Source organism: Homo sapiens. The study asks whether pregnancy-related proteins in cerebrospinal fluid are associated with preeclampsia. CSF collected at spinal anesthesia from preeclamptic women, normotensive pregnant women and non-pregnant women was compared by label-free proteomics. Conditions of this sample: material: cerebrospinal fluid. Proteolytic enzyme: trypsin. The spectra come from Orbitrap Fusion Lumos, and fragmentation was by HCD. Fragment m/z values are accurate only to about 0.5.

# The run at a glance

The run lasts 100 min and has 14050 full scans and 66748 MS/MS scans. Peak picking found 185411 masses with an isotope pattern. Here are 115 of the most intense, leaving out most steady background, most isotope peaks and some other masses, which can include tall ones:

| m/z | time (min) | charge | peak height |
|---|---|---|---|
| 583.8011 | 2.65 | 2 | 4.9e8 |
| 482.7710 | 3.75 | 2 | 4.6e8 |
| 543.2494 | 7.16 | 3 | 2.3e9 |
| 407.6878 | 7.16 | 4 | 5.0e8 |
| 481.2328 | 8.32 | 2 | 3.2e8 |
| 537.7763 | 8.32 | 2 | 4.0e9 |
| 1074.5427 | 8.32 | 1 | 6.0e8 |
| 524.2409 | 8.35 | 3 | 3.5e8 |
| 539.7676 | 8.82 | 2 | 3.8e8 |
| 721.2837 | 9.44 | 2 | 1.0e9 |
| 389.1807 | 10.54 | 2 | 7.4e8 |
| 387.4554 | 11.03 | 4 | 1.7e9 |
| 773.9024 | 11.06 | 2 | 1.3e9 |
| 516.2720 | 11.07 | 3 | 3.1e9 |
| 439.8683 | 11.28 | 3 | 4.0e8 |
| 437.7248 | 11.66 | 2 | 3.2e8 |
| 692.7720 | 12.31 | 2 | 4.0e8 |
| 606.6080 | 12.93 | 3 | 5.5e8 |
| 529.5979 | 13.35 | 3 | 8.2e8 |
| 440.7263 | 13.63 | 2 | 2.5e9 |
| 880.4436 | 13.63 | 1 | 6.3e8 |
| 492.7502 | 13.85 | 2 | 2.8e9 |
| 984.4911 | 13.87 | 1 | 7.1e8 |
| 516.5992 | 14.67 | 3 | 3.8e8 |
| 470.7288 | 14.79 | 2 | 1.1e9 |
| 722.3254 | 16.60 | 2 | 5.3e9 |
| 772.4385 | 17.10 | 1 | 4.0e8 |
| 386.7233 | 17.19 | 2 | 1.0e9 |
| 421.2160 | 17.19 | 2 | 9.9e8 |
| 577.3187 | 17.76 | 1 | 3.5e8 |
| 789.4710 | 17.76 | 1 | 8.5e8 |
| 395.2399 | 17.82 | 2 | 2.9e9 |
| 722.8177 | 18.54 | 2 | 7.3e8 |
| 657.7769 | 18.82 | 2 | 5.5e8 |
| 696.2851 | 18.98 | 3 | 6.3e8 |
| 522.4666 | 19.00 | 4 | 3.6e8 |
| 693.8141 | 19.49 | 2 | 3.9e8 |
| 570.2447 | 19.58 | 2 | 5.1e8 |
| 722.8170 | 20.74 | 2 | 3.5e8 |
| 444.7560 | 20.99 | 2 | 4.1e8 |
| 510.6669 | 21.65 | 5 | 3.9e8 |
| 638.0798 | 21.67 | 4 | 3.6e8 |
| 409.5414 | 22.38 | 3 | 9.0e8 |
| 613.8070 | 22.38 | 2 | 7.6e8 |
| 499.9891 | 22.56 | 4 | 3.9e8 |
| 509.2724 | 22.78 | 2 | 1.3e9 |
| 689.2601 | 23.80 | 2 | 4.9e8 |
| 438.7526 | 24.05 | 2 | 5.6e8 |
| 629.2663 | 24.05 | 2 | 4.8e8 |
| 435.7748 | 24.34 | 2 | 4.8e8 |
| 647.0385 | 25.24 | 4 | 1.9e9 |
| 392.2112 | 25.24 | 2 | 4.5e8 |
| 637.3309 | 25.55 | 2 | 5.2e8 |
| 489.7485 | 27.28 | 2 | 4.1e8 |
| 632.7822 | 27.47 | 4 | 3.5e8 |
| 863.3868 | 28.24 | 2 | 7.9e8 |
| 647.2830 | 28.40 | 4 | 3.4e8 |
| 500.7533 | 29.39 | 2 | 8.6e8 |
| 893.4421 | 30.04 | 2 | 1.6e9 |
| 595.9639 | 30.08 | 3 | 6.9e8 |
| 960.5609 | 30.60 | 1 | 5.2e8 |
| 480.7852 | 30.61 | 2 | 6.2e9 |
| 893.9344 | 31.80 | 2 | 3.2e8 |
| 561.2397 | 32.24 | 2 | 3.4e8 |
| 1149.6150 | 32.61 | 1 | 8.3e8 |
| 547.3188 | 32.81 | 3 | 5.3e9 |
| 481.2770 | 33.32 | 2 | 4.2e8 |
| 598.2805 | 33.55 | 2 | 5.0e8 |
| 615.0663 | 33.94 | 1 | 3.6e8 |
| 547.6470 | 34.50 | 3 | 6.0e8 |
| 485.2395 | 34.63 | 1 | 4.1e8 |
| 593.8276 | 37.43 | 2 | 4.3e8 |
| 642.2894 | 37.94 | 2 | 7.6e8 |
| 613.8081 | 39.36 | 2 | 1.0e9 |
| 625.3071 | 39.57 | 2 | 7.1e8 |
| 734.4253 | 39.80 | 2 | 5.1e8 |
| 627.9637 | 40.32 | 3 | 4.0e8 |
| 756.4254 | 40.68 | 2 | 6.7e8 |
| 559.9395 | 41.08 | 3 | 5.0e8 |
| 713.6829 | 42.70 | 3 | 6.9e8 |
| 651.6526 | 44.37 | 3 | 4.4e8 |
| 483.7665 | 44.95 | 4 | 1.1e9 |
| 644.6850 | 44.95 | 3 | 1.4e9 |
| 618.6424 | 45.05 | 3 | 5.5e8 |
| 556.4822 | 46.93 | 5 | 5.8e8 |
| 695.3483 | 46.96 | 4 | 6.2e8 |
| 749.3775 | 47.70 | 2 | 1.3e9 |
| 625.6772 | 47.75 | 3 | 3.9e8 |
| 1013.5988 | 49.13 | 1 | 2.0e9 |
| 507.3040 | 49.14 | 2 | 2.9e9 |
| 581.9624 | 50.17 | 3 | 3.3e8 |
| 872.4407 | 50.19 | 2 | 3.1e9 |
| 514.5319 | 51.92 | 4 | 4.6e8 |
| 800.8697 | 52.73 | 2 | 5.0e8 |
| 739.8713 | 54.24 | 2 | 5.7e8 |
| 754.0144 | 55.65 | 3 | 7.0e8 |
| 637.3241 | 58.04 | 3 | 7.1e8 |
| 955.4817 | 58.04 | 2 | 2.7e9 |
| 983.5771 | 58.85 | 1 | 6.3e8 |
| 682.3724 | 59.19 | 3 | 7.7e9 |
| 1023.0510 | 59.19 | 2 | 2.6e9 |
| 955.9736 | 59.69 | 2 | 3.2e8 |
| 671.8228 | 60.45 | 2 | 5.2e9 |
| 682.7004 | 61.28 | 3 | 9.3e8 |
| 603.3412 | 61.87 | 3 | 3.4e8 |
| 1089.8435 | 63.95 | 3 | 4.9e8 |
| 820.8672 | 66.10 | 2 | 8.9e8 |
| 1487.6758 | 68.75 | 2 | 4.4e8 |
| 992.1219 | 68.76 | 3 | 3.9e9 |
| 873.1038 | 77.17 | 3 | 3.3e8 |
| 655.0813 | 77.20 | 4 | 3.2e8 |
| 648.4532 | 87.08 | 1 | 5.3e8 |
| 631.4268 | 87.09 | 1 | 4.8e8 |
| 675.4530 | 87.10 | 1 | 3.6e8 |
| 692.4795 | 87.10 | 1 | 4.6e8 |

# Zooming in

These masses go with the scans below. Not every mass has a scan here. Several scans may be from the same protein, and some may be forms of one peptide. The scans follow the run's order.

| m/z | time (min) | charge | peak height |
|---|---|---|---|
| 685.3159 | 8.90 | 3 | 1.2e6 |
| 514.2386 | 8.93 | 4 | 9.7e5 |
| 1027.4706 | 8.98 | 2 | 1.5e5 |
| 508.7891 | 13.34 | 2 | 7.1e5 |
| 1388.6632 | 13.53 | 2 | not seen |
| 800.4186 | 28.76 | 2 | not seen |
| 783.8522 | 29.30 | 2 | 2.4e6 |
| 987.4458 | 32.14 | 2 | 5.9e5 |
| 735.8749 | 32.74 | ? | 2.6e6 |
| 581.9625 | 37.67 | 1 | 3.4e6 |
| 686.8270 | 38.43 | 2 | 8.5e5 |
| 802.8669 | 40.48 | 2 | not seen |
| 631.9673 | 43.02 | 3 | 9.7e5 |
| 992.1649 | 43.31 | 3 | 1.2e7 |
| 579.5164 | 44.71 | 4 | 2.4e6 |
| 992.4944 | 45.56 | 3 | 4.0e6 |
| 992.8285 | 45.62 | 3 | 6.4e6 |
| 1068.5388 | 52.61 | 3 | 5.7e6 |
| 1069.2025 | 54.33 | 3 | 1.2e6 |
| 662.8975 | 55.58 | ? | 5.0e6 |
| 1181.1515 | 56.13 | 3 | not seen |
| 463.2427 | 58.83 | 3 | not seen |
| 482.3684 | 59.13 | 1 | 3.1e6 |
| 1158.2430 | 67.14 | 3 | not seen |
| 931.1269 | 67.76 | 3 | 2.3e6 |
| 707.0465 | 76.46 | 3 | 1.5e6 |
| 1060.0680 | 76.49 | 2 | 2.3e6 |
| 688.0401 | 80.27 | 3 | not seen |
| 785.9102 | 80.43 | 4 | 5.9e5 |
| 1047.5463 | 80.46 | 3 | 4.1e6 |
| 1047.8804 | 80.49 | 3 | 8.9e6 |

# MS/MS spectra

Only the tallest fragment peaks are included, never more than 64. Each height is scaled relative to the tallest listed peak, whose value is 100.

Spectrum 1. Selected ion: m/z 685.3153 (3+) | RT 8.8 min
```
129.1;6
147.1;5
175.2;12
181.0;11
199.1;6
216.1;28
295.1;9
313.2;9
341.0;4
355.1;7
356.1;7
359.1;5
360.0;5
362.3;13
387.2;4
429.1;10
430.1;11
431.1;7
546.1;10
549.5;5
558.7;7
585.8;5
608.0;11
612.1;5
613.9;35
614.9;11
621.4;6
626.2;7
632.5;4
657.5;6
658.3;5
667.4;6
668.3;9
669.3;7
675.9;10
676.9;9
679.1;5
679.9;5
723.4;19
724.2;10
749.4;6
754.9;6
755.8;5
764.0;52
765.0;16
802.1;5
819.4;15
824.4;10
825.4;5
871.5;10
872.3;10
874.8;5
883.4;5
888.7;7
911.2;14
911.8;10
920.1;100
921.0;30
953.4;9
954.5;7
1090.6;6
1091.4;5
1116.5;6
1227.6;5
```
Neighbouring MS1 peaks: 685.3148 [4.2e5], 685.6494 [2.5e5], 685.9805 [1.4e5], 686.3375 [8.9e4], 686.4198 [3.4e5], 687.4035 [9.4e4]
Fragment assignments: y1 +R 175.2, y3 +PD 387.2, y6 +PAA 626.2, y7 +P 723.4, y7^2+ 362.3, y8 +T 824.4, y9 +E 953.4, y10 +H 1090.6, y10^2+ 546.1, y11 +H 1227.6, y14^2+ +PSD 764.0, y16^2+ +SQ 871.5, y17^2+ +P 920.1, y17^3+ 613.9, b2 +SQ 216.1, b3 +P 313.2, b2-NH3 199.1, b3-H2O 295.1, y15-NH3^2+ or y15-H2O^2+ 819.4, y7 isotope 724.2, y9 isotope 954.5, y10 isotope 1091.4
Sequence: SQPSQPSDHHETPPAAPDR
Match probability: 99%

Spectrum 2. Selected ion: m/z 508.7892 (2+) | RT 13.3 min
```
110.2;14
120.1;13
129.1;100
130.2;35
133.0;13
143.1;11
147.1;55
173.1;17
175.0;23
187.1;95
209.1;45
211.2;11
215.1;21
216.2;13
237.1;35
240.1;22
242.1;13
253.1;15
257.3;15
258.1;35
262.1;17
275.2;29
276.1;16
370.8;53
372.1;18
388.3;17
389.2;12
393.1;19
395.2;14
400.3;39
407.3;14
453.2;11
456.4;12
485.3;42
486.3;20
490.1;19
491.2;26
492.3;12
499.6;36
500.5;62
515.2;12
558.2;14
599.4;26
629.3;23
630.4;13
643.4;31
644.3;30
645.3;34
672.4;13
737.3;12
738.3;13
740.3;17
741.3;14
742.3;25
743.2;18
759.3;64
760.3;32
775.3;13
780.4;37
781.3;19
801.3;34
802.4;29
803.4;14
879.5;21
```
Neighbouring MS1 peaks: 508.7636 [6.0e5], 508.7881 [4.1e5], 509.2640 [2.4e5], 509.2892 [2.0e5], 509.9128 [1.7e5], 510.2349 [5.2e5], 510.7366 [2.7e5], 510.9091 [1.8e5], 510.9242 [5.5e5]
Fragment assignments: y1 +K 147.1, y6 775.3, y6^2+ 388.3, b2 +KL 242.1, y1-H2O 129.1, y3-NH3 372.1, y5-NH3 629.3, p-H2O^2+ 499.6
Sequence: KLEEQLEK
Match probability: 65%
Competing matches: HVFNMLKK (prob. 15%); something else (prob. 20%)
The evidence is split between these peptides.

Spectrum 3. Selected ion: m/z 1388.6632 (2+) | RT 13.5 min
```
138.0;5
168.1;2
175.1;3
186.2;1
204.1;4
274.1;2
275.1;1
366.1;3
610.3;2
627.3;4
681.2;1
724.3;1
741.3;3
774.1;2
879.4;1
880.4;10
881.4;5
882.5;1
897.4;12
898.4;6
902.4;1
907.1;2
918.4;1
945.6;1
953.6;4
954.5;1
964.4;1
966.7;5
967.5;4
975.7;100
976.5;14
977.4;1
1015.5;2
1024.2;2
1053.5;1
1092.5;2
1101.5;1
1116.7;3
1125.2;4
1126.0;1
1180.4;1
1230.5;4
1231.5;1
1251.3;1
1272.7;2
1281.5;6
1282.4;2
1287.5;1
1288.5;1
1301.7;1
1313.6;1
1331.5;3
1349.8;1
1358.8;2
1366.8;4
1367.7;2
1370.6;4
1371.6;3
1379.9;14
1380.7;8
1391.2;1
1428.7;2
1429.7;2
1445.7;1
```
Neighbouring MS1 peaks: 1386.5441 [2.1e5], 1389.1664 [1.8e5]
Relative to scan 1, the neutral mass is about 722.39 Da heavier. The peaks in common include scan 1's y1. Shifted by that mass, divided by the ion's charge: that scan's y10^2+ to 907.1 (y16^2+ here), y14^2+ to 1125.2 (y20^2+ here).
Fragment assignments: y1 +R 175.1, y5 627.3, y6 +N 741.3, y7 +R 897.4, y16^2+ 907.1, y17^2+ +H 975.7, y20^2+ +PSD 1125.2, b11 1230.5, b12 +T 1331.5, y7-NH3 880.4, p-H2O^2+ 1379.9, y7-NH3 isotope 881.4, y7 isotope 898.4, b11 isotope 1231.5
Sequence: SQPSQPSDHHETPPAAPDRNPQNIR
Match probability: 99%

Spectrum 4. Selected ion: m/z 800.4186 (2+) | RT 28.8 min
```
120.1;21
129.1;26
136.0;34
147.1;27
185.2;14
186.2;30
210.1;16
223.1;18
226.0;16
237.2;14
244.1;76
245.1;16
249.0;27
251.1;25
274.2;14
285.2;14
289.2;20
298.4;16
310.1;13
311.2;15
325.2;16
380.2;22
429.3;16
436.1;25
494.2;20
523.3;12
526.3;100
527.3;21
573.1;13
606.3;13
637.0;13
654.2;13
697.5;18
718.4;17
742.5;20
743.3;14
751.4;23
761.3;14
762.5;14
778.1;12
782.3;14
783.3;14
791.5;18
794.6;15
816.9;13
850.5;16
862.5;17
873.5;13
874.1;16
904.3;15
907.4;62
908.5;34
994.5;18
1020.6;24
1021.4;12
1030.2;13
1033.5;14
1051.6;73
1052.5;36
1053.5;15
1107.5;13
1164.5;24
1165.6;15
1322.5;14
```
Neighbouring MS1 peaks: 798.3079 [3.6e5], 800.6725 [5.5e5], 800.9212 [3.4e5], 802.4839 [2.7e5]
Fragment assignments: y1 +K 147.1, y4 +PGK 429.3, y5 +P 526.3, y7 +GN 697.5, y9 +PL 907.4, y10 +S 994.5, y11 +G 1051.6, y12 +L 1164.5, b2 +FC 251.1, b4 +GQ 436.1, b6 +LG 606.3, y1-H2O 129.1, y11-H2O 1033.5, a2 223.1, p-H2O^2+ 791.5, y5 isotope 527.3, y9 isotope 908.5, y11 isotope 1052.5, y12 isotope 1165.6
Sequence: FCGQLGSPLGNPPGKK
Match probability: 99%

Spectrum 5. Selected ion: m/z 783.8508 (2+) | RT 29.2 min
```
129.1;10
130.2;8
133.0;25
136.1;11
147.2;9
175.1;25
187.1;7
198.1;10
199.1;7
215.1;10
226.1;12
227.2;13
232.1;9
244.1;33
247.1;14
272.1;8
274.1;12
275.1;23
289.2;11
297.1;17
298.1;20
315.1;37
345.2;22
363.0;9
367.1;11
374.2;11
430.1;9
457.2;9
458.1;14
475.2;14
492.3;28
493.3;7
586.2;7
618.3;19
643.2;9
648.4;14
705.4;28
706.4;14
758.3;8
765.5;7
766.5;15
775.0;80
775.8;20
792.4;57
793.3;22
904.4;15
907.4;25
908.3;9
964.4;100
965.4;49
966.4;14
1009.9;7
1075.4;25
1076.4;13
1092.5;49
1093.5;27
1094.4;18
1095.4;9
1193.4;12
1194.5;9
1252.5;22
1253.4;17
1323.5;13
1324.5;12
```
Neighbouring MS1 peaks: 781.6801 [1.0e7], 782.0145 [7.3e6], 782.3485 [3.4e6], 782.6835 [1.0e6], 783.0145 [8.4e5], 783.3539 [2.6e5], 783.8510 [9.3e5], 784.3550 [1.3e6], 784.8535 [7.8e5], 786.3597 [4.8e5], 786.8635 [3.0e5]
Fragment assignments: y1 +R 175.1, y2 +V 274.1, y3 +A 345.2, y4 +F 492.3, y6 +GV 648.4, y7 +G 705.4, y8 +S 792.4, y9 +D 907.4, y10 +G 964.4, y11 +Q 1092.5, y12 +C(cam) 1252.5, y13 +A 1323.5, b2 +QD 244.1, b3 +A 315.1, b4 +C(cam) 475.2, b2-H2O 226.1, b2-NH3 227.2, b3-H2O 297.1, b3-NH3 298.1, b4-H2O 457.2, b4-NH3 458.1, b5-NH3 586.2, b6-NH3 643.2, b7-NH3 758.3, b11 or y11-NH3 1075.4, p-H2O^2+ 775.0, y4 isotope 493.3, y7 isotope 706.4, y8 isotope 793.3, y9 isotope 908.3, y10 isotope 965.4, y11 isotope 1093.5, y12 isotope 1253.4, y13 isotope 1324.5
Sequence: QDAC(cam)QGDSGGVFAVR
Match probability: 99%

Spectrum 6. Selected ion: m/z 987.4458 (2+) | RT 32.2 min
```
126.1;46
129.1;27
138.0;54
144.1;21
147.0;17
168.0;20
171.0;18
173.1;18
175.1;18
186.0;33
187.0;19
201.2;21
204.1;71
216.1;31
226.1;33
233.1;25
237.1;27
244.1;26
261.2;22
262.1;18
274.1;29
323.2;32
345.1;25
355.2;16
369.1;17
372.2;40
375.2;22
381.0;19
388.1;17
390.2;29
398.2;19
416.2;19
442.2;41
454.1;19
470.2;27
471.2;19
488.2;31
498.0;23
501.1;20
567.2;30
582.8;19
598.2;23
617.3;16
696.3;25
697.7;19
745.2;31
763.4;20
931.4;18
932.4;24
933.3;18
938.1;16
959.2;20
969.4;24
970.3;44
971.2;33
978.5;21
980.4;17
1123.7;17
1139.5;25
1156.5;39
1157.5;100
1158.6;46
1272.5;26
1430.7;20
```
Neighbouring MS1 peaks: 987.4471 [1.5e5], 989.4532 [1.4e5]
Fragment assignments: y1 +K 147.0, y2 +N 261.2, y3 +N 375.2, y4 +L 488.2, y6 +EQ 745.2, y7 +W 931.4, y9 +PQ(deam) 1157.5, y10 +D 1272.5, y12 +SA 1430.7, b3 +GGE 244.1, b4 +T 345.1, b5 +A 416.2, y1-H2O 129.1, y4-H2O 470.2, y5-H2O 598.2, y9-H2O 1139.5, b3-H2O 226.1, b5-H2O 398.2, a3 216.1, a5 388.1, p-H2O^2+ 978.5, y9 isotope 1158.6
Sequence: GGETAQSADPQ(deam)WEQLNNK
Match probability: 55%
Competing matches: GGETAQSADPQWEQ(deam)LNNK (prob. 35%)
The doubt is over which residue is modified.

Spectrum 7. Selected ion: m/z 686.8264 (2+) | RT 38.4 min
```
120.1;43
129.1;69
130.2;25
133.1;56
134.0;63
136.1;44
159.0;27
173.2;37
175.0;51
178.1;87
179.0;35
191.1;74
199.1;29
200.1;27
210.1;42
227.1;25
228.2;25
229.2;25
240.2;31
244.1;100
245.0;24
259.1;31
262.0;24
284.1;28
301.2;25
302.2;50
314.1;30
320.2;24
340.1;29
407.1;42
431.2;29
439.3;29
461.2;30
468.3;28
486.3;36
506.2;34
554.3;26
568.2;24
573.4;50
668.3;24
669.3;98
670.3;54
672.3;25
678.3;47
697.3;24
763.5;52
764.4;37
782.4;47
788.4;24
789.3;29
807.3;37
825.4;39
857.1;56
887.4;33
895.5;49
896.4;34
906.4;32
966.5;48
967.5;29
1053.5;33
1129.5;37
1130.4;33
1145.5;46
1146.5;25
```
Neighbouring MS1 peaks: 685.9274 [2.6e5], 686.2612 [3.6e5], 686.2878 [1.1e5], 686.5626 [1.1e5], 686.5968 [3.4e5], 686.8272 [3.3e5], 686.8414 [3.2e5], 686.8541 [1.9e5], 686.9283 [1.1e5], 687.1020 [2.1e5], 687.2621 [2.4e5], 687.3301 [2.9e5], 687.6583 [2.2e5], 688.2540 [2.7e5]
Fragment assignments: y1 +D 134.0, y2 +G 191.1, y3 +E 320.2, y8 887.4, b4 486.3, b7 +PLE 825.4, b9 +VE 1053.5, y4-H2O 431.2, b4-H2O 468.3
Sequence: EKIDPLEVEEGD
Match probability: 90%

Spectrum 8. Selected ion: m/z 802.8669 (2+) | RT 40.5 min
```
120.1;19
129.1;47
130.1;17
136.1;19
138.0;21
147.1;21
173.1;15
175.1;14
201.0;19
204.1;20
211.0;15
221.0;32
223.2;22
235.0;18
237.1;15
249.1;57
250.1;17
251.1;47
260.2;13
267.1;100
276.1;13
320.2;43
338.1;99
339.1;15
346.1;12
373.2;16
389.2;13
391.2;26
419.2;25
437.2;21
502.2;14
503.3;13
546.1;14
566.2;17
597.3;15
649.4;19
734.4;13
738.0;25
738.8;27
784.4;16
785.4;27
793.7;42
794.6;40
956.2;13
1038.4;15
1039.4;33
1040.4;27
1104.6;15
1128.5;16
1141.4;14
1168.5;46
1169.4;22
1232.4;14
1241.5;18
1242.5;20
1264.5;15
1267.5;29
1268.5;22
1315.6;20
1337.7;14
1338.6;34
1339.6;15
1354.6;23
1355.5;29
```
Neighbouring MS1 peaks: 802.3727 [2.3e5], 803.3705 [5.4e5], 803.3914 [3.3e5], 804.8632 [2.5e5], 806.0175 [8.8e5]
Fragment assignments: y1 +R 175.1, y11 1267.5, y12 +A 1338.6, b2 +EH 267.1, b3 +A 338.1, b2-H2O 249.1, b3-H2O 320.2, b12-H2O 1315.6, p-H2O^2+ 793.7, immonium Y 136.1, y11 isotope 1268.5, y12 isotope 1339.6
Sequence: EHAGTYRCEATNPR
Match probability: 40%
Competing matches: something else (prob. 60%)

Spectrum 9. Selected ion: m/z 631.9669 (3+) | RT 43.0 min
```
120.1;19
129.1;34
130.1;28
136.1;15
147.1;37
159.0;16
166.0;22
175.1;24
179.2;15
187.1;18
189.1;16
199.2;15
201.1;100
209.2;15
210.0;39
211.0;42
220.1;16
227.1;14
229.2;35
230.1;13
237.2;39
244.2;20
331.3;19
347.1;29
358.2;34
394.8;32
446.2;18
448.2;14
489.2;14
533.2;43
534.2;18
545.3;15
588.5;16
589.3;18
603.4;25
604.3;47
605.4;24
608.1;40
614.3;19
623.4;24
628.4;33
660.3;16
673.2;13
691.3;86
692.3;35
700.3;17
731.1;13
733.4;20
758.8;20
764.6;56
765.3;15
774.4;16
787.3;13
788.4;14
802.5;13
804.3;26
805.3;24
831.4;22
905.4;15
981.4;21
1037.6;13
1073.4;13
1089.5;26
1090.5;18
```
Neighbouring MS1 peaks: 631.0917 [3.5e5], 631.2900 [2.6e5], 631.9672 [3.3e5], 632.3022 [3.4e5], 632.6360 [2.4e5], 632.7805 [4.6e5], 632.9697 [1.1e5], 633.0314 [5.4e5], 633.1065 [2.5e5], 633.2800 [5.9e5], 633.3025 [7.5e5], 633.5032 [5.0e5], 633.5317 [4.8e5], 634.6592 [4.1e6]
Fragment assignments: y1 +R 175.1, y3 +GD 347.1, y4 +V 446.2, y5 +S 533.2, y6 +A 604.3, y7 +S 691.3, y8 +L 804.3, y9 +T 905.4, y11 +PS 1089.5, y11^2+ 545.3, b2 +DI 229.2, b3 +Q(deam) 358.2, b4 +M 489.2, b15^2+ 774.4, b2-H2O 211.0, b6-H2O 700.3, b15-H2O^2+ 765.3, a2 201.1, b7-H2O or y8-NH3 787.3, y5 isotope 534.2, y6 isotope 605.4, y7 isotope 692.3
Sequence: DIQ(deam)MTQSPSTLSASVGDR
Match probability: 40%
Competing matches: something else (prob. 60%)

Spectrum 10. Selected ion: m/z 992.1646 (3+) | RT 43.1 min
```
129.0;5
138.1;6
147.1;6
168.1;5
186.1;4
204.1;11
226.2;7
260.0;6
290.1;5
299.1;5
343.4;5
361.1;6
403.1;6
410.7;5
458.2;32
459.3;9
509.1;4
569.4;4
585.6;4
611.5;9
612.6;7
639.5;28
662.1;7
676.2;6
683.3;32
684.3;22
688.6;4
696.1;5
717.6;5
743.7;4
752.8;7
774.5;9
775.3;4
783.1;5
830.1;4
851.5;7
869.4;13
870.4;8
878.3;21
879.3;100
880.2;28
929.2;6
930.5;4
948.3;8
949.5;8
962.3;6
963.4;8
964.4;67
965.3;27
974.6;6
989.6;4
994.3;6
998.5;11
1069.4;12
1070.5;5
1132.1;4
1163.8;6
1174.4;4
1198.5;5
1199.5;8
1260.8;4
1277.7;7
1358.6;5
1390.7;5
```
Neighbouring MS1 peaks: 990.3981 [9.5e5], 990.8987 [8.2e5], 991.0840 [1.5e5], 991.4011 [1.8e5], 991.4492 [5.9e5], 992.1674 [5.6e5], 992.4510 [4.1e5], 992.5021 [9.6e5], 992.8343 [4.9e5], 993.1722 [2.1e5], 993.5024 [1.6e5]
Fragment assignments: y1 +K 147.1, y3 +TI 361.1, y4 +P 458.2, y6 +PQ 683.3, y8 +GE 869.4, y9 +E 998.5, y10 +A 1069.4, y11 +E 1198.5, y12 +C(cam) 1358.6, y16^2+ 878.3, b2 +KP 226.2, b6 611.5, b7 +Y 774.5, b9 +ST 962.3, b13 1277.7, b13^2+ 639.5, b14 +I 1390.7, y1-H2O 129.0, y5-NH3 569.4, y8-H2O 851.5, y4 isotope 459.3, b7 isotope 775.3, y8 isotope 870.4, y10 isotope 1070.5
Sequence: KPQSAVYSTGSNGILLC(cam)EAEGEPQPTIK
Match probability: 99%

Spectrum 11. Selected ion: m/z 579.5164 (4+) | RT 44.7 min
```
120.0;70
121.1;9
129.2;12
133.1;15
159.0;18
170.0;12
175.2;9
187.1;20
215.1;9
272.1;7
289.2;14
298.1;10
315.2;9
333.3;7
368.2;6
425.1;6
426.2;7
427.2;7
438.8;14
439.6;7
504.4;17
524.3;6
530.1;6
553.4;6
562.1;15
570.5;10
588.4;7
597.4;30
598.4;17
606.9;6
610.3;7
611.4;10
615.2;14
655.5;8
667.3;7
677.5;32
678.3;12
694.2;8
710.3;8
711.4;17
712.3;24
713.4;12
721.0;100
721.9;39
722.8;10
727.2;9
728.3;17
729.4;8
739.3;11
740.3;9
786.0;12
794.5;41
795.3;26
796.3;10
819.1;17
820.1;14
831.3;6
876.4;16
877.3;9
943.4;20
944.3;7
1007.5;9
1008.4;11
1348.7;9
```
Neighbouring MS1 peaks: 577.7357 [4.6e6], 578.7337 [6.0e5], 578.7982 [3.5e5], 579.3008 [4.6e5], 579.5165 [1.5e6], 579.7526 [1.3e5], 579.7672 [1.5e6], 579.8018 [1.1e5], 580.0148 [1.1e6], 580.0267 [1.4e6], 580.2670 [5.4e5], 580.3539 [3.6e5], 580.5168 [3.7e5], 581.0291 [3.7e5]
Fragment assignments: y1 +R 175.2, y2 +N 289.2, y5 +ALH 610.3, y6 +E 739.3, y7 +H 876.4, y8 +M 1007.5, y8^2+ 504.4, y11^2+ +C(cam)SV 677.5, y12^2+ +S 721.0, y13^2+ +F 794.5, y13^3+ 530.1, b2 +WQ 315.2, b5 +Q(deam)GN 615.2, b6 +I 728.3, y2-NH3 272.1, y10-H2O^2+ 588.4, b2-NH3 298.1, b3-NH3 427.2, y10^2+ or b5-H2O 597.4, b6-H2O or y18^3+ 710.3, b12-H2O^2+ or b6-NH3 711.4, immonium F 120.0, immonium W 159.0, b6 isotope 729.4, y7 isotope 877.3
Sequence: WQQ(deam)GNIFSC(cam)SVMHEALHNR
Match probability: 70%
Competing matches: WQQGN(deam)IFSC(cam)SVMHEALHNR (prob. 20%)
The doubt is over which residue is modified.

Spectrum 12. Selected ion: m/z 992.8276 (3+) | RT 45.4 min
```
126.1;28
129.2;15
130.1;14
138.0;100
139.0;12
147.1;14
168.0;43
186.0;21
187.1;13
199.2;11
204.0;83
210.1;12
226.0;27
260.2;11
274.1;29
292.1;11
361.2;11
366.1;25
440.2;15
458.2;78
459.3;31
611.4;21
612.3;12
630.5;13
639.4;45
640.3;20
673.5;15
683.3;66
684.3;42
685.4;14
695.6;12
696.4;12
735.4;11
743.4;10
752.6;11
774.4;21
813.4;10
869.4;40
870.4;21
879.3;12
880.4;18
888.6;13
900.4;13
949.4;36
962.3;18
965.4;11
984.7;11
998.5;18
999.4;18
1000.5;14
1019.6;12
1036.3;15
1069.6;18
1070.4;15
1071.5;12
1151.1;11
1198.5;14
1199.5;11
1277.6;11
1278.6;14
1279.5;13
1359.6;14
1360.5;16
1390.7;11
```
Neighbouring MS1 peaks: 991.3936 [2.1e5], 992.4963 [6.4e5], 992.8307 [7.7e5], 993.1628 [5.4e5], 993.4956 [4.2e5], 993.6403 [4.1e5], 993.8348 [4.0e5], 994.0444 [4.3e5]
Fragment assignments: y1 +K 147.1, y2 +I 260.2, y3 +T 361.2, y4 +P 458.2, y6 +PQ(deam) 684.3, y7 +E 813.4, y8 +G 870.4, y9 +E 999.4, y10 +A 1070.4, y11 +E 1199.5, y12 +C(cam) 1359.6, b2 +KP 226.0, b6 611.4, b7 +Y 774.4, b9 +ST 962.3, b10 +G 1019.6, b13 +SNG 1277.6, b13^2+ 639.4, b14 +I 1390.7, b15^2+ +L 752.6, y16-H2O^2+ 869.4, y19-H2O^2+ 998.5, b15-H2O^2+ 743.4, y4 isotope 459.3, y6 isotope 685.4, y10 isotope 1071.5
Sequence: KPQSAVYSTGSNGILLC(cam)EAEGEPQ(deam)PTIK as its M+1 isotope
Match probability: 80%
Competing matches: KPQSAVYSTGSN(deam)GILLC(cam)EAEGEPQPTIK as its M+1 isotope (prob. 5%)

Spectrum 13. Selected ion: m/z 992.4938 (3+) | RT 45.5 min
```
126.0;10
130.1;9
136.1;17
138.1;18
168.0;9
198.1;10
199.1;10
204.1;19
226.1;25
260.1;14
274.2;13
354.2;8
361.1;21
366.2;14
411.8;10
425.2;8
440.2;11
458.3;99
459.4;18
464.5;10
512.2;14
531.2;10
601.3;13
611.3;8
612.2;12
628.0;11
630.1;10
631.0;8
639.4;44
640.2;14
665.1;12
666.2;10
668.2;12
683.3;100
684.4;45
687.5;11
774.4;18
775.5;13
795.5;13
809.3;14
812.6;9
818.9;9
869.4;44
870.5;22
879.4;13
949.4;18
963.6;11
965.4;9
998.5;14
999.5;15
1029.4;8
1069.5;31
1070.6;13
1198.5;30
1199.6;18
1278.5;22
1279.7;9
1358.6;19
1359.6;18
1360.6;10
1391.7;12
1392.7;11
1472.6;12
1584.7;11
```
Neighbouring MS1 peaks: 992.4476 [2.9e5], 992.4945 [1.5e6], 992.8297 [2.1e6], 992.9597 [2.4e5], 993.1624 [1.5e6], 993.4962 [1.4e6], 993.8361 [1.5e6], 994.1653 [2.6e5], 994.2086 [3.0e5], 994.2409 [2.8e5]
Against scan 10, this peptide measures about 0.99 Da heavier. Recurring here: scan 10's y3, y4, y6, y8, y9, y10, y11 and y12.
Fragment assignments: y2 +IK 260.1, y3 +T 361.1, y4 +P 458.3, y6 +PQ 683.3, y8 +GE 869.4, y9 +E 998.5, y10 +A 1069.5, y11 +E 1198.5, y12 +C(cam) 1358.6, y14 +LL 1584.7, b2 +KP 226.1, b3 +Q 354.2, b5 +SA 512.2, b6 +V 611.3, b7 +Y 774.4, b13 1278.5, b14 +I 1391.7, b16^2+ +LL 809.3, y1-NH3 130.1, y4-H2O 440.2, b14-H2O^2+ 687.5, a2 198.1, immonium Y 136.1, y4 isotope 459.4, y6 isotope 684.4, y8 isotope 870.5, y10 isotope 1070.6, y11 isotope 1199.6, b13 isotope 1279.7, y12 isotope 1359.6, b14 isotope 1392.7
Sequence: KPQSAVYSTGSN(deam)GILLC(cam)EAEGEPQPTIK
Match probability: 60%
Competing matches: KPQ(deam)SAVYSTGSNGILLC(cam)EAEGEPQPTIK (prob. 25%); something else (prob. 15%)
The doubt is over which residue is modified.

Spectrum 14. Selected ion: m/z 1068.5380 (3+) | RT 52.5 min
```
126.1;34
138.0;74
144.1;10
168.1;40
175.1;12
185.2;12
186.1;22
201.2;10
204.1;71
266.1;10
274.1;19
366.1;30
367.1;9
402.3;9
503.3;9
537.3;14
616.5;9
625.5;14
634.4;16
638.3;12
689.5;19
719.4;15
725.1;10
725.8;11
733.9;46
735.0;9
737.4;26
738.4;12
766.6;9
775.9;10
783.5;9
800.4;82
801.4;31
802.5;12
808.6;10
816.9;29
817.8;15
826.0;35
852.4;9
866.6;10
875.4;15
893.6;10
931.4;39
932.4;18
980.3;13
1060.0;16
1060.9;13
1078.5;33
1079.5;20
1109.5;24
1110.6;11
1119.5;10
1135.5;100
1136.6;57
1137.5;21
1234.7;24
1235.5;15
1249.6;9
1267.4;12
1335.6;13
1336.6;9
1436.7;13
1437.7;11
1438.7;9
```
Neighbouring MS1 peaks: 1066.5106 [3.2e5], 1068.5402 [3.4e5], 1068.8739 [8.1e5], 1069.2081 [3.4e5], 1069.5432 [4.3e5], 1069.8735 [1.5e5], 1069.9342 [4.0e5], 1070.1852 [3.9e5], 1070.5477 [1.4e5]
Fragment assignments: y1 +R 175.1, y2 +V 274.1, y2^2+ 138.0, y3 +Q 402.3, y4 +T 503.3, y7 +PLS 800.4, y8 +M 931.4, y9 +F 1078.5, y10 +G 1135.5, y11 +V 1234.7, y12 +T 1335.6, y13 +T 1436.7, b2 +HQ 266.1, b5 +GTI 537.3, b6 +T 638.3, b7 +V 737.4, b10 +NEE 1109.5, b12 +GT 1267.4, b12^2+ 634.4, b14^2+ +QA 733.9, b16-H2O^2+ 826.0, b17-H2O^2+ 875.4, b7 isotope 738.4, y7 isotope 801.4, y8 isotope 932.4, y9 isotope 1079.5, b10 isotope 1110.6, y10 isotope 1136.6, y11 isotope 1235.5, y12 isotope 1336.6, y13 isotope 1437.7
Sequence: HQGTITVNEEGTQATTVTTVGFMPLSTQVR
Match probability: 99%

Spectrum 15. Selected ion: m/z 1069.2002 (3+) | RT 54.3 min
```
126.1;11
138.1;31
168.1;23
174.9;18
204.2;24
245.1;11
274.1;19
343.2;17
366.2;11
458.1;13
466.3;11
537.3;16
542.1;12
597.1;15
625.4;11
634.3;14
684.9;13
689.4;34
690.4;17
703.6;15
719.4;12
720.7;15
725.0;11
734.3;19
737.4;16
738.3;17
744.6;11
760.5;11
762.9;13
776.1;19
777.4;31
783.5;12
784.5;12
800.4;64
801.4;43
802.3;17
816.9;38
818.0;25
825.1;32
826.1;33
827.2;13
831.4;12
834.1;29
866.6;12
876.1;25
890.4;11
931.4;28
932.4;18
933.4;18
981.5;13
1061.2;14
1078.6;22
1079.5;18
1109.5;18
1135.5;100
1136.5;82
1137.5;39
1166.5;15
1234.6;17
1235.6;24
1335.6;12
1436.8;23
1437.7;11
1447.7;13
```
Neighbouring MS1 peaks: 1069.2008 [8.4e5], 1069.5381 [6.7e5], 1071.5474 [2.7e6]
Fragment assignments: y1 +R 174.9, y2 +V 274.1, y2^2+ 138.1, y7 800.4, y8 +M 931.4, y8^2+ 466.3, y9 +F 1078.6, y10 +G 1135.5, y11 +V 1234.6, y12 +T 1335.6, y13 +T 1436.8, b5 537.3, b7 +TV 737.4, b10 +NEE 1109.5, b11 +G 1166.5, b12^2+ +T 634.3, b14^2+ +Q(deam)A 734.3, b17-H2O^2+ 876.1, y7 isotope 801.4, y8 isotope 932.4, y9 isotope 1079.5, y10 isotope 1136.5, y13 isotope 1437.7
Sequence: HQGTITVNEEGTQ(deam)ATTVTTVGFMPLSTQVR as its M+1 isotope
Match probability: 90%

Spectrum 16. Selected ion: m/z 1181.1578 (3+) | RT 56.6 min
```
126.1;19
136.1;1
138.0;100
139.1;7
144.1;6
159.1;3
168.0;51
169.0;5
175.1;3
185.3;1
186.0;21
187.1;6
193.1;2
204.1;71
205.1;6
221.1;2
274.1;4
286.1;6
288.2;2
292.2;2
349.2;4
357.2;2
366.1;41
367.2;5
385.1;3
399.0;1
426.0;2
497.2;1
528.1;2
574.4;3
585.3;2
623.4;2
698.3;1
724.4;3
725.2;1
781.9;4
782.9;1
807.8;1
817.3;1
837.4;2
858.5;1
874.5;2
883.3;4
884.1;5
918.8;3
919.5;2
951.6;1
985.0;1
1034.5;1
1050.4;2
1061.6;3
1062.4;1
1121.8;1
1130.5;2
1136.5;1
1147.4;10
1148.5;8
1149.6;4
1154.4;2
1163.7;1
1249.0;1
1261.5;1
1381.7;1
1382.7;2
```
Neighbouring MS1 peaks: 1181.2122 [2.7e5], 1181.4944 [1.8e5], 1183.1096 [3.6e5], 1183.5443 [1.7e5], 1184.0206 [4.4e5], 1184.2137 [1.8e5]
Fragment assignments: y2 +GK 204.1, y15^2+ 883.3, y2-H2O 186.0
Sequence: C(cam)N(deam)LHATVC(cam)VYDNSKLTC(cam)EC(cam)EHNTTGPDC(cam)GK
Match probability: 10%
Competing matches: C(cam)NLHATVC(cam)VYDN(deam)SKLTC(cam)EC(cam)EHNTTGPDC(cam)GK (prob. 10%); C(cam)NLHATVC(cam)VYDNSKLTC(cam)EC(cam)EHN(deam)TTGPDC(cam)GK (prob. 5%); something else (prob. 75%)

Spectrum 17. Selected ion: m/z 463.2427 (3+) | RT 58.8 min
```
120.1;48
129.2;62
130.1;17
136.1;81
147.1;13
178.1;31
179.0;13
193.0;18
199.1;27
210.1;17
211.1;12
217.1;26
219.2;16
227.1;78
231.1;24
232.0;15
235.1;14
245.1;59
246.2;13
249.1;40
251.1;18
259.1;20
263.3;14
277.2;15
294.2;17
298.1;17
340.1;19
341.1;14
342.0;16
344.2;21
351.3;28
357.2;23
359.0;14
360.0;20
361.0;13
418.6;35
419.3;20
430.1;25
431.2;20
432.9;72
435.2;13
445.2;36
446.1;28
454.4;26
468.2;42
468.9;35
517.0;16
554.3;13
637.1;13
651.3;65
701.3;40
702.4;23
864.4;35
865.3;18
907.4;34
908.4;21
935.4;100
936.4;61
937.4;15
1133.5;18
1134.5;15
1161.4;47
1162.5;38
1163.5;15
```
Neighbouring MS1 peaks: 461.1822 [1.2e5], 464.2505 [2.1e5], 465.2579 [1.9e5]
Fragment assignments: y6^2+ 419.3, y7^2+ +P 468.2, y9 +NI 1161.4, b2 +PE 227.1, b4 +NI 454.4, b8 864.4, b8^2+ 432.9, b9-H2O^2+ 517.0, a2 199.1, immonium Y 136.1, b8 isotope 865.3, y9 isotope 1162.5
Sequence: PENIPAKNWYR
Match probability: 90%

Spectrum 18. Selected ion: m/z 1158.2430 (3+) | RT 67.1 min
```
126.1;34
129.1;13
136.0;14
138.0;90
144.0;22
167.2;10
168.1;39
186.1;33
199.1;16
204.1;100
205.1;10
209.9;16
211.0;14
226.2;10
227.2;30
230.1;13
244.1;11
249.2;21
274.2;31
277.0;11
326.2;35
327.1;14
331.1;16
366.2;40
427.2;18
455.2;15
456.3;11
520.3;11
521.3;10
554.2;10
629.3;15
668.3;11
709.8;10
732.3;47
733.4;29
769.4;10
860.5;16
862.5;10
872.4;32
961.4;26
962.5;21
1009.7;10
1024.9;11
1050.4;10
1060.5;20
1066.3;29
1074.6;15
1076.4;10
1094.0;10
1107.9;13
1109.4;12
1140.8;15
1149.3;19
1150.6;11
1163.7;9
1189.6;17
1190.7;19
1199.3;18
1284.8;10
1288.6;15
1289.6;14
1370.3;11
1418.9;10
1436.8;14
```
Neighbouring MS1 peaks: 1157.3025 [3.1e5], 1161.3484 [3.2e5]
Fragment assignments: y4 520.3, y6 +PD 732.3, y7 +K 860.5, y8 +T 961.4, y9 +I 1074.6, y10 +D 1189.6, y11 +V 1288.6, y15^2+ 872.4, y20^2+ 1163.7, y21^2+ +A 1199.3, y25^2+ 1370.3, b2 +YL 277.0, a2 249.2, immonium Y 136.0, y11 isotope 1289.6
Sequence: YLPEVMGDGLANQINNPEVEVDITKPDMTIR as its M+1 isotope
Match probability: 90%

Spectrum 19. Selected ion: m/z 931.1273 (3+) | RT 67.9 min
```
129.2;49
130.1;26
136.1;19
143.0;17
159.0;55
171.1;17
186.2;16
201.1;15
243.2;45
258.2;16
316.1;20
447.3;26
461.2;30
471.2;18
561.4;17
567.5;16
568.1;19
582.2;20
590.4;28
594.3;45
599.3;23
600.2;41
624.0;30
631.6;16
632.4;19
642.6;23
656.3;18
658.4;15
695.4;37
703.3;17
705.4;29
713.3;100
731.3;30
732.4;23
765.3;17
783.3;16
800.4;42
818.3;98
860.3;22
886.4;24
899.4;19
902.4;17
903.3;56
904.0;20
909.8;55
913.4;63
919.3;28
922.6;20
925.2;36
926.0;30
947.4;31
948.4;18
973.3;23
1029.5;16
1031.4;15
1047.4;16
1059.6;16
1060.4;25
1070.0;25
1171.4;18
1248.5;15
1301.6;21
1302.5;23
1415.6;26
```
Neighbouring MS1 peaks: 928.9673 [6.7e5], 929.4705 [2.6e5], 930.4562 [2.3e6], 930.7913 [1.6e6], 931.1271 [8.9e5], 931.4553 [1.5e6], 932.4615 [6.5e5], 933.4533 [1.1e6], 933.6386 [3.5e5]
Fragment assignments: y7 731.3, y8 +S 818.3, y11 +QPK 1171.4, y14^2+ +Q(deam)ND 765.3, y16^2+ +FE 903.3, y17^2+ +S 947.4, y19^2+ +FV 1070.0, b6 800.4, b7 +V 899.4, b9^2+ +SF 567.5, b17^2+ 1031.4, b18^2+ +G 1059.6, y1-H2O 129.2, y2-H2O 243.2, y6-H2O 656.3, p-H2O^3+ 925.2, immonium W 159.0
Sequence: QLWKPFVSFEQ(deam)NDQPKSGENGLNK
Match probability: 45%
Competing matches: QLWKPFVSFEQN(deam)DQPKSGENGLNK (prob. 25%); QLWKPFVSFEQNDQ(deam)PKSGENGLNK (prob. 10%); something else (prob. 20%)
The doubt is over which residue is modified.

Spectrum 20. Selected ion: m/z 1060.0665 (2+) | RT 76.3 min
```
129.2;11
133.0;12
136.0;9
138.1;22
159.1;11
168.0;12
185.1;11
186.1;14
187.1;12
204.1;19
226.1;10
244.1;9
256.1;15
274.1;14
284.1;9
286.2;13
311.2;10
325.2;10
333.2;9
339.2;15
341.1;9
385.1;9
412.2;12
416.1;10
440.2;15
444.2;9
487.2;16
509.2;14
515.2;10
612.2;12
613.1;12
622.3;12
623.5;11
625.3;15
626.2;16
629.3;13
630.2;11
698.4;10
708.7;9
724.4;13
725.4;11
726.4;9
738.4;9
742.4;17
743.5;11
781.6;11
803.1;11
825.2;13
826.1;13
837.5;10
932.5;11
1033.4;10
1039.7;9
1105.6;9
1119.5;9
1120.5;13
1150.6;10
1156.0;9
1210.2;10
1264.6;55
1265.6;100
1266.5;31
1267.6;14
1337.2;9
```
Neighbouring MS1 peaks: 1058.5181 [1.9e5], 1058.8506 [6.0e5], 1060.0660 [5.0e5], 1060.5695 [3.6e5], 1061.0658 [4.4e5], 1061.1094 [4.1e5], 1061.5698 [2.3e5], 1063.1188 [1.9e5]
Fragment assignments: y2 +WK 333.2, y4 +YE 625.3, y5 +I 738.4, y10 1264.6, y13^2+ +NLI 803.1, y15^2+ +C(cam)V 932.5, b2 +LA 185.1, b3 +A 256.1, b4 +C(cam) 416.1, b5 +V 515.2, b6 +N 629.3, b7 +L 742.4, y3-H2O 444.2, b6-NH3 612.2, b7-H2O 724.4, b8-H2O 837.5, a5 487.2, immonium Y 136.0, immonium W 159.1
Sequence: LAAC(cam)VNLIPQITSIYEWK
Match probability: 99%

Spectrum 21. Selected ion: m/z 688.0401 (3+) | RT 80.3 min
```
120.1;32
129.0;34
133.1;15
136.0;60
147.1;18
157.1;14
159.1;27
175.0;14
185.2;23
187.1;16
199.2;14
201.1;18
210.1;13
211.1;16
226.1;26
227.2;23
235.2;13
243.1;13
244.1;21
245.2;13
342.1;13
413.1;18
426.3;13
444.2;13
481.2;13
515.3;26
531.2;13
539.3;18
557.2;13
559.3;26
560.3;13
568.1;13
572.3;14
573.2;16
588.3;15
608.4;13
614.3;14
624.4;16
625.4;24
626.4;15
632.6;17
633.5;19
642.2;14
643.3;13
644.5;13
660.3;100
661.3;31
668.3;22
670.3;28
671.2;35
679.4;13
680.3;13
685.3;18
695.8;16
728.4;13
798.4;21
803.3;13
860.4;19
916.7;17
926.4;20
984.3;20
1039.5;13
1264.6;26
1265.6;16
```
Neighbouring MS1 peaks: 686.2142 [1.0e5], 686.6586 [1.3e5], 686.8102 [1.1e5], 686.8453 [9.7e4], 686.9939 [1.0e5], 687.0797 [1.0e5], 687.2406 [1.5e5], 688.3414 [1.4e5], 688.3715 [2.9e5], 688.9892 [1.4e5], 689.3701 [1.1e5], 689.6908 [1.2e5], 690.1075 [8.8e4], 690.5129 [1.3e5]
Relative to scan 20, this peptide measures about 57.02 Da lighter. Shared peaks include that scan's b2, y4, y10 and y13^2+. Shifted by that mass: that scan's b6 to 572.3, b7 to 685.3.
Fragment assignments: y1 +K 147.1, y4 +YEW 625.4, y6^2+ +SI 413.1, y7 +T 926.4, y8 +I 1039.5, y10 +PQ 1264.6, y13^2+ +NLI 803.3, b2 +LA 185.2, b6 572.3, b7 +L 685.3, b8 +I 798.4, y1-H2O 129.0, y3-H2O 444.2, b7-NH3 668.3, a2 157.1, immonium Y 136.0, immonium W 159.1, y10 isotope 1265.6
Sequence: LAACVNLIPQITSIYEWK
Match probability: 99%

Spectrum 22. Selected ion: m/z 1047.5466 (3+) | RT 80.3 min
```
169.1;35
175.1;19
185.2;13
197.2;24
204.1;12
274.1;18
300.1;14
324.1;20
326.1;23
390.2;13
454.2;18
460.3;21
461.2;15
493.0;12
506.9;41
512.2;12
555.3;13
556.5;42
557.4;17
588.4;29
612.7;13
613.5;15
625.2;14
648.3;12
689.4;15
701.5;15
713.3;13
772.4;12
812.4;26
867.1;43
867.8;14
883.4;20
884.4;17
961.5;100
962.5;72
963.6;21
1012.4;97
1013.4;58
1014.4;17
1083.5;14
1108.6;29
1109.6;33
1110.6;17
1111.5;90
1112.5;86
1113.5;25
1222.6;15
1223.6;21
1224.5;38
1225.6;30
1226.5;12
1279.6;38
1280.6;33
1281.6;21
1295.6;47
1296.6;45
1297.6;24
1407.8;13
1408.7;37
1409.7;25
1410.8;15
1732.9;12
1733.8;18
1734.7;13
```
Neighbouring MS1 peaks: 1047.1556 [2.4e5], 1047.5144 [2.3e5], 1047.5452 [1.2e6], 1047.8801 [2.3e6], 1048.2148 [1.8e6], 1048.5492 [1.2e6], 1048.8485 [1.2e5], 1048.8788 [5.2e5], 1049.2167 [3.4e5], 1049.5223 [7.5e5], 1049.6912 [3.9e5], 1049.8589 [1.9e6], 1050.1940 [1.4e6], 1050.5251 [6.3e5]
Fragment assignments: y1 +R 175.1, y2 +V 274.1, y3 +W 460.3, y4 +Q 588.4, y5 +L 701.5, y7 +PY 961.5, y8 +F 1108.6, y9 +N 1222.6, y10 +G 1279.6, y11 +Q 1407.8, y14 +PVE 1732.9, y14^2+ 867.1, b3 +SVH 324.1, b6 +PYE 713.3, b7 +V 812.4, b8 +A 883.4, b9 +E 1012.4, b9^2+ 506.9, b10 +V 1111.5, b10^2+ 556.5, b11 +I 1224.5, b11^2+ 612.7, b12 +A 1295.6, b12^2+ 648.3, b13 +L 1408.7, b16 +PVE 1733.8, b16^2+ 867.8, b2-H2O 169.1, a10 1083.5, y7 isotope 962.5, b9 isotope 1013.4, b11 isotope 1225.6, y10 isotope 1280.6, b12 isotope 1296.6, b13 isotope 1409.7, b16 isotope 1734.7
Sequence: SVHPYEVAEVIALPVEQGNFPYLQWVR
Match probability: 99%

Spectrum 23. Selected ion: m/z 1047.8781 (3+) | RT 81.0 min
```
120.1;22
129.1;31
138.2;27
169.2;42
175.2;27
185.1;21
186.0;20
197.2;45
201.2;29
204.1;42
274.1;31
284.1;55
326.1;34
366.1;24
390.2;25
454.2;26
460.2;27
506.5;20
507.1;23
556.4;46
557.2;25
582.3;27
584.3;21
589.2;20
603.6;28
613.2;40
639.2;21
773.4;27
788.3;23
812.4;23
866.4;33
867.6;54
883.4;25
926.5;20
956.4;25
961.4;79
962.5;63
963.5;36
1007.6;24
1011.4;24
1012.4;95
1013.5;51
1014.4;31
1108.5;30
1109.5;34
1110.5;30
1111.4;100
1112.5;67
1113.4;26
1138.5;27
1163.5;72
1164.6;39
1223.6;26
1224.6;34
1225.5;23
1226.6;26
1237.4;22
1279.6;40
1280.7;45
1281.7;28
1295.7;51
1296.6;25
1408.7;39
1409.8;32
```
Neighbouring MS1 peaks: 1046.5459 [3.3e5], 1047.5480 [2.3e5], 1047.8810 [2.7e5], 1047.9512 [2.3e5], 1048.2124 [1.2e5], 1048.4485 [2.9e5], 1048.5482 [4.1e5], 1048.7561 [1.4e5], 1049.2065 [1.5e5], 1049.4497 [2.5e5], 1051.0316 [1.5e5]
Compared with scan 22, the neutral mass is about 0.99 Da heavier. The peaks in common include that scan's b9, b10, b10^2+, b11, b12, y1, y2 and y3.
Fragment assignments: y1 +R 175.2, y2 +V 274.1, y3 +W 460.2, y4 +Q(deam) 589.2, y7 +PYL 962.5, y8 +F 1109.5, y9 +N 1223.6, y10 +G 1280.7, y11 +Q 1408.7, y22^2+ 1279.6, b5 584.3, b7 +EV 812.4, b8 +A 883.4, b9 +E 1012.4, b10 +V 1111.4, b10^2+ 556.4, b11 +I 1224.6, b12 +A 1295.7, y14^2+ or b16^2+ 867.6, immonium F 120.1, y7 isotope 963.5, b9 isotope 1013.5, y8 isotope 1110.5, b10 isotope 1112.5, b11 isotope 1225.5, y10 isotope 1281.7, b12 isotope 1296.6
Sequence: SVHPYEVAEVIALPVEQGNFPYLQ(deam)WVR
Match probability: 90%

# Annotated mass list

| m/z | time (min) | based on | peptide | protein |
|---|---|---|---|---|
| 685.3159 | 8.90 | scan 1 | SQPSQPSDHHETPPAAPDR | CHL1 |
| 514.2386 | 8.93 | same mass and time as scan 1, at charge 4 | SQPSQPSDHHETPPAAPDR | CHL1 |
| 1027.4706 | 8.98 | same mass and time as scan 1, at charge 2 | SQPSQPSDHHETPPAAPDR | CHL1 |
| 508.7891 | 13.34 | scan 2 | KLEEQLEK (uncertain) | - |
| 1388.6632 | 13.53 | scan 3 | SQPSQPSDHHETPPAAPDRNPQNIR | CHL1 |
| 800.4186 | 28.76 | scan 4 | FCGQLGSPLGNPPGKK | C1R |
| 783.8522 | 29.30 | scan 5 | QDAC(cam)QGDSGGVFAVR | C1R |
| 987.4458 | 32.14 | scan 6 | GGETAQSADPQ(deam)WEQLNNK (site uncertain) | SERPIND1 |
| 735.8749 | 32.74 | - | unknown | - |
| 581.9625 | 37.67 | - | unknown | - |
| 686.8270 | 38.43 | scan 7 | EKIDPLEVEEGD | CHL1 |
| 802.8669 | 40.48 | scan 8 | EHAGTYRCEATNPR (only a guess) | ICAM5, if the peptide is right |
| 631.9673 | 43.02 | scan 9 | DIQ(deam)MTQSPSTLSASVGDR (only a guess) | Immunoglobulin kappa light chain (P0DOX7) (or a close relative), if the peptide is right |
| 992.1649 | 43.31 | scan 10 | KPQSAVYSTGSNGILLC(cam)EAEGEPQPTIK | CHL1 |
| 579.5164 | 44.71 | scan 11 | WQQ(deam)GNIFSC(cam)SVMHEALHNR (site uncertain) | IGHG3 |
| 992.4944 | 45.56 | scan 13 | KPQSAVYSTGSN(deam)GILLC(cam)EAEGEPQPTIK (site uncertain) | CHL1 |
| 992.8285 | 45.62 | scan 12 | KPQSAVYSTGSNGILLC(cam)EAEGEPQ(deam)PTIK as its M+1 isotope (uncertain) | CHL1 |
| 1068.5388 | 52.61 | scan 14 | HQGTITVNEEGTQATTVTTVGFMPLSTQVR | SERPIND1 |
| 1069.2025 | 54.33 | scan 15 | HQGTITVNEEGTQ(deam)ATTVTTVGFMPLSTQVR as its M+1 isotope | SERPIND1 |
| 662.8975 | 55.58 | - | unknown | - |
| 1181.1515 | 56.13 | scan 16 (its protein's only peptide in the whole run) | C(cam)N(deam)LHATVC(cam)VYDNSKLTC(cam)EC(cam)EHNTTGPDC(cam)GK (only a guess) | NTNG1, if the peptide is right (rests on one peptide) |
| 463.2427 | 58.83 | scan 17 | PENIPAKNWYR | COL1A2 |
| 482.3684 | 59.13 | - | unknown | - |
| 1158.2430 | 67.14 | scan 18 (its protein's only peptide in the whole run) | YLPEVMGDGLANQINNPEVEVDITKPDMTIR as its M+1 isotope | GPC1 (rests on one peptide) |
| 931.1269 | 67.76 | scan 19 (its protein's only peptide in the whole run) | QLWKPFVSFEQ(deam)NDQPKSGENGLNK (site uncertain) | KIAA0232 (rests on one peptide) |
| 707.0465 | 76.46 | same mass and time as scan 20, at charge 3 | LAAC(cam)VNLIPQITSIYEWK | CUTA |
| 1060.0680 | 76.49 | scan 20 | LAAC(cam)VNLIPQITSIYEWK | CUTA |
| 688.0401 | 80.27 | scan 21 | LAACVNLIPQITSIYEWK | CUTA |
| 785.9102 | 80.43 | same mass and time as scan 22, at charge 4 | SVHPYEVAEVIALPVEQGNFPYLQWVR | CUTA |
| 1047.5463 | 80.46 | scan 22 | SVHPYEVAEVIALPVEQGNFPYLQWVR | CUTA |
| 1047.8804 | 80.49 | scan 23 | SVHPYEVAEVIALPVEQGNFPYLQ(deam)WVR | CUTA |

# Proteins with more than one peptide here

- Scans 1, 3, 7, 10, 12 and 13: 4 peptides of Neural cell adhesion molecule L1-like protein (CHL1, O00533). These scans cover residues 136-147, 336-363 and 695-719 of its 1208 residues.
- Scans 4 and 5: 2 peptides of Complement C1r subcomponent (C1R, P00736). These scans cover residues 88-103 and 647-661 of its 705 residues.
- Scans 6, 14 and 15: 2 peptides of Heparin cofactor 2 (SERPIND1, P05546). These scans cover residues 31-48 and 439-468 of its 499 residues.
- Scans 20, 21, 22 and 23: 2 peptides of Protein CutA (CUTA, O60888). These scans cover residues 93-110 and 139-165 of its 179 residues.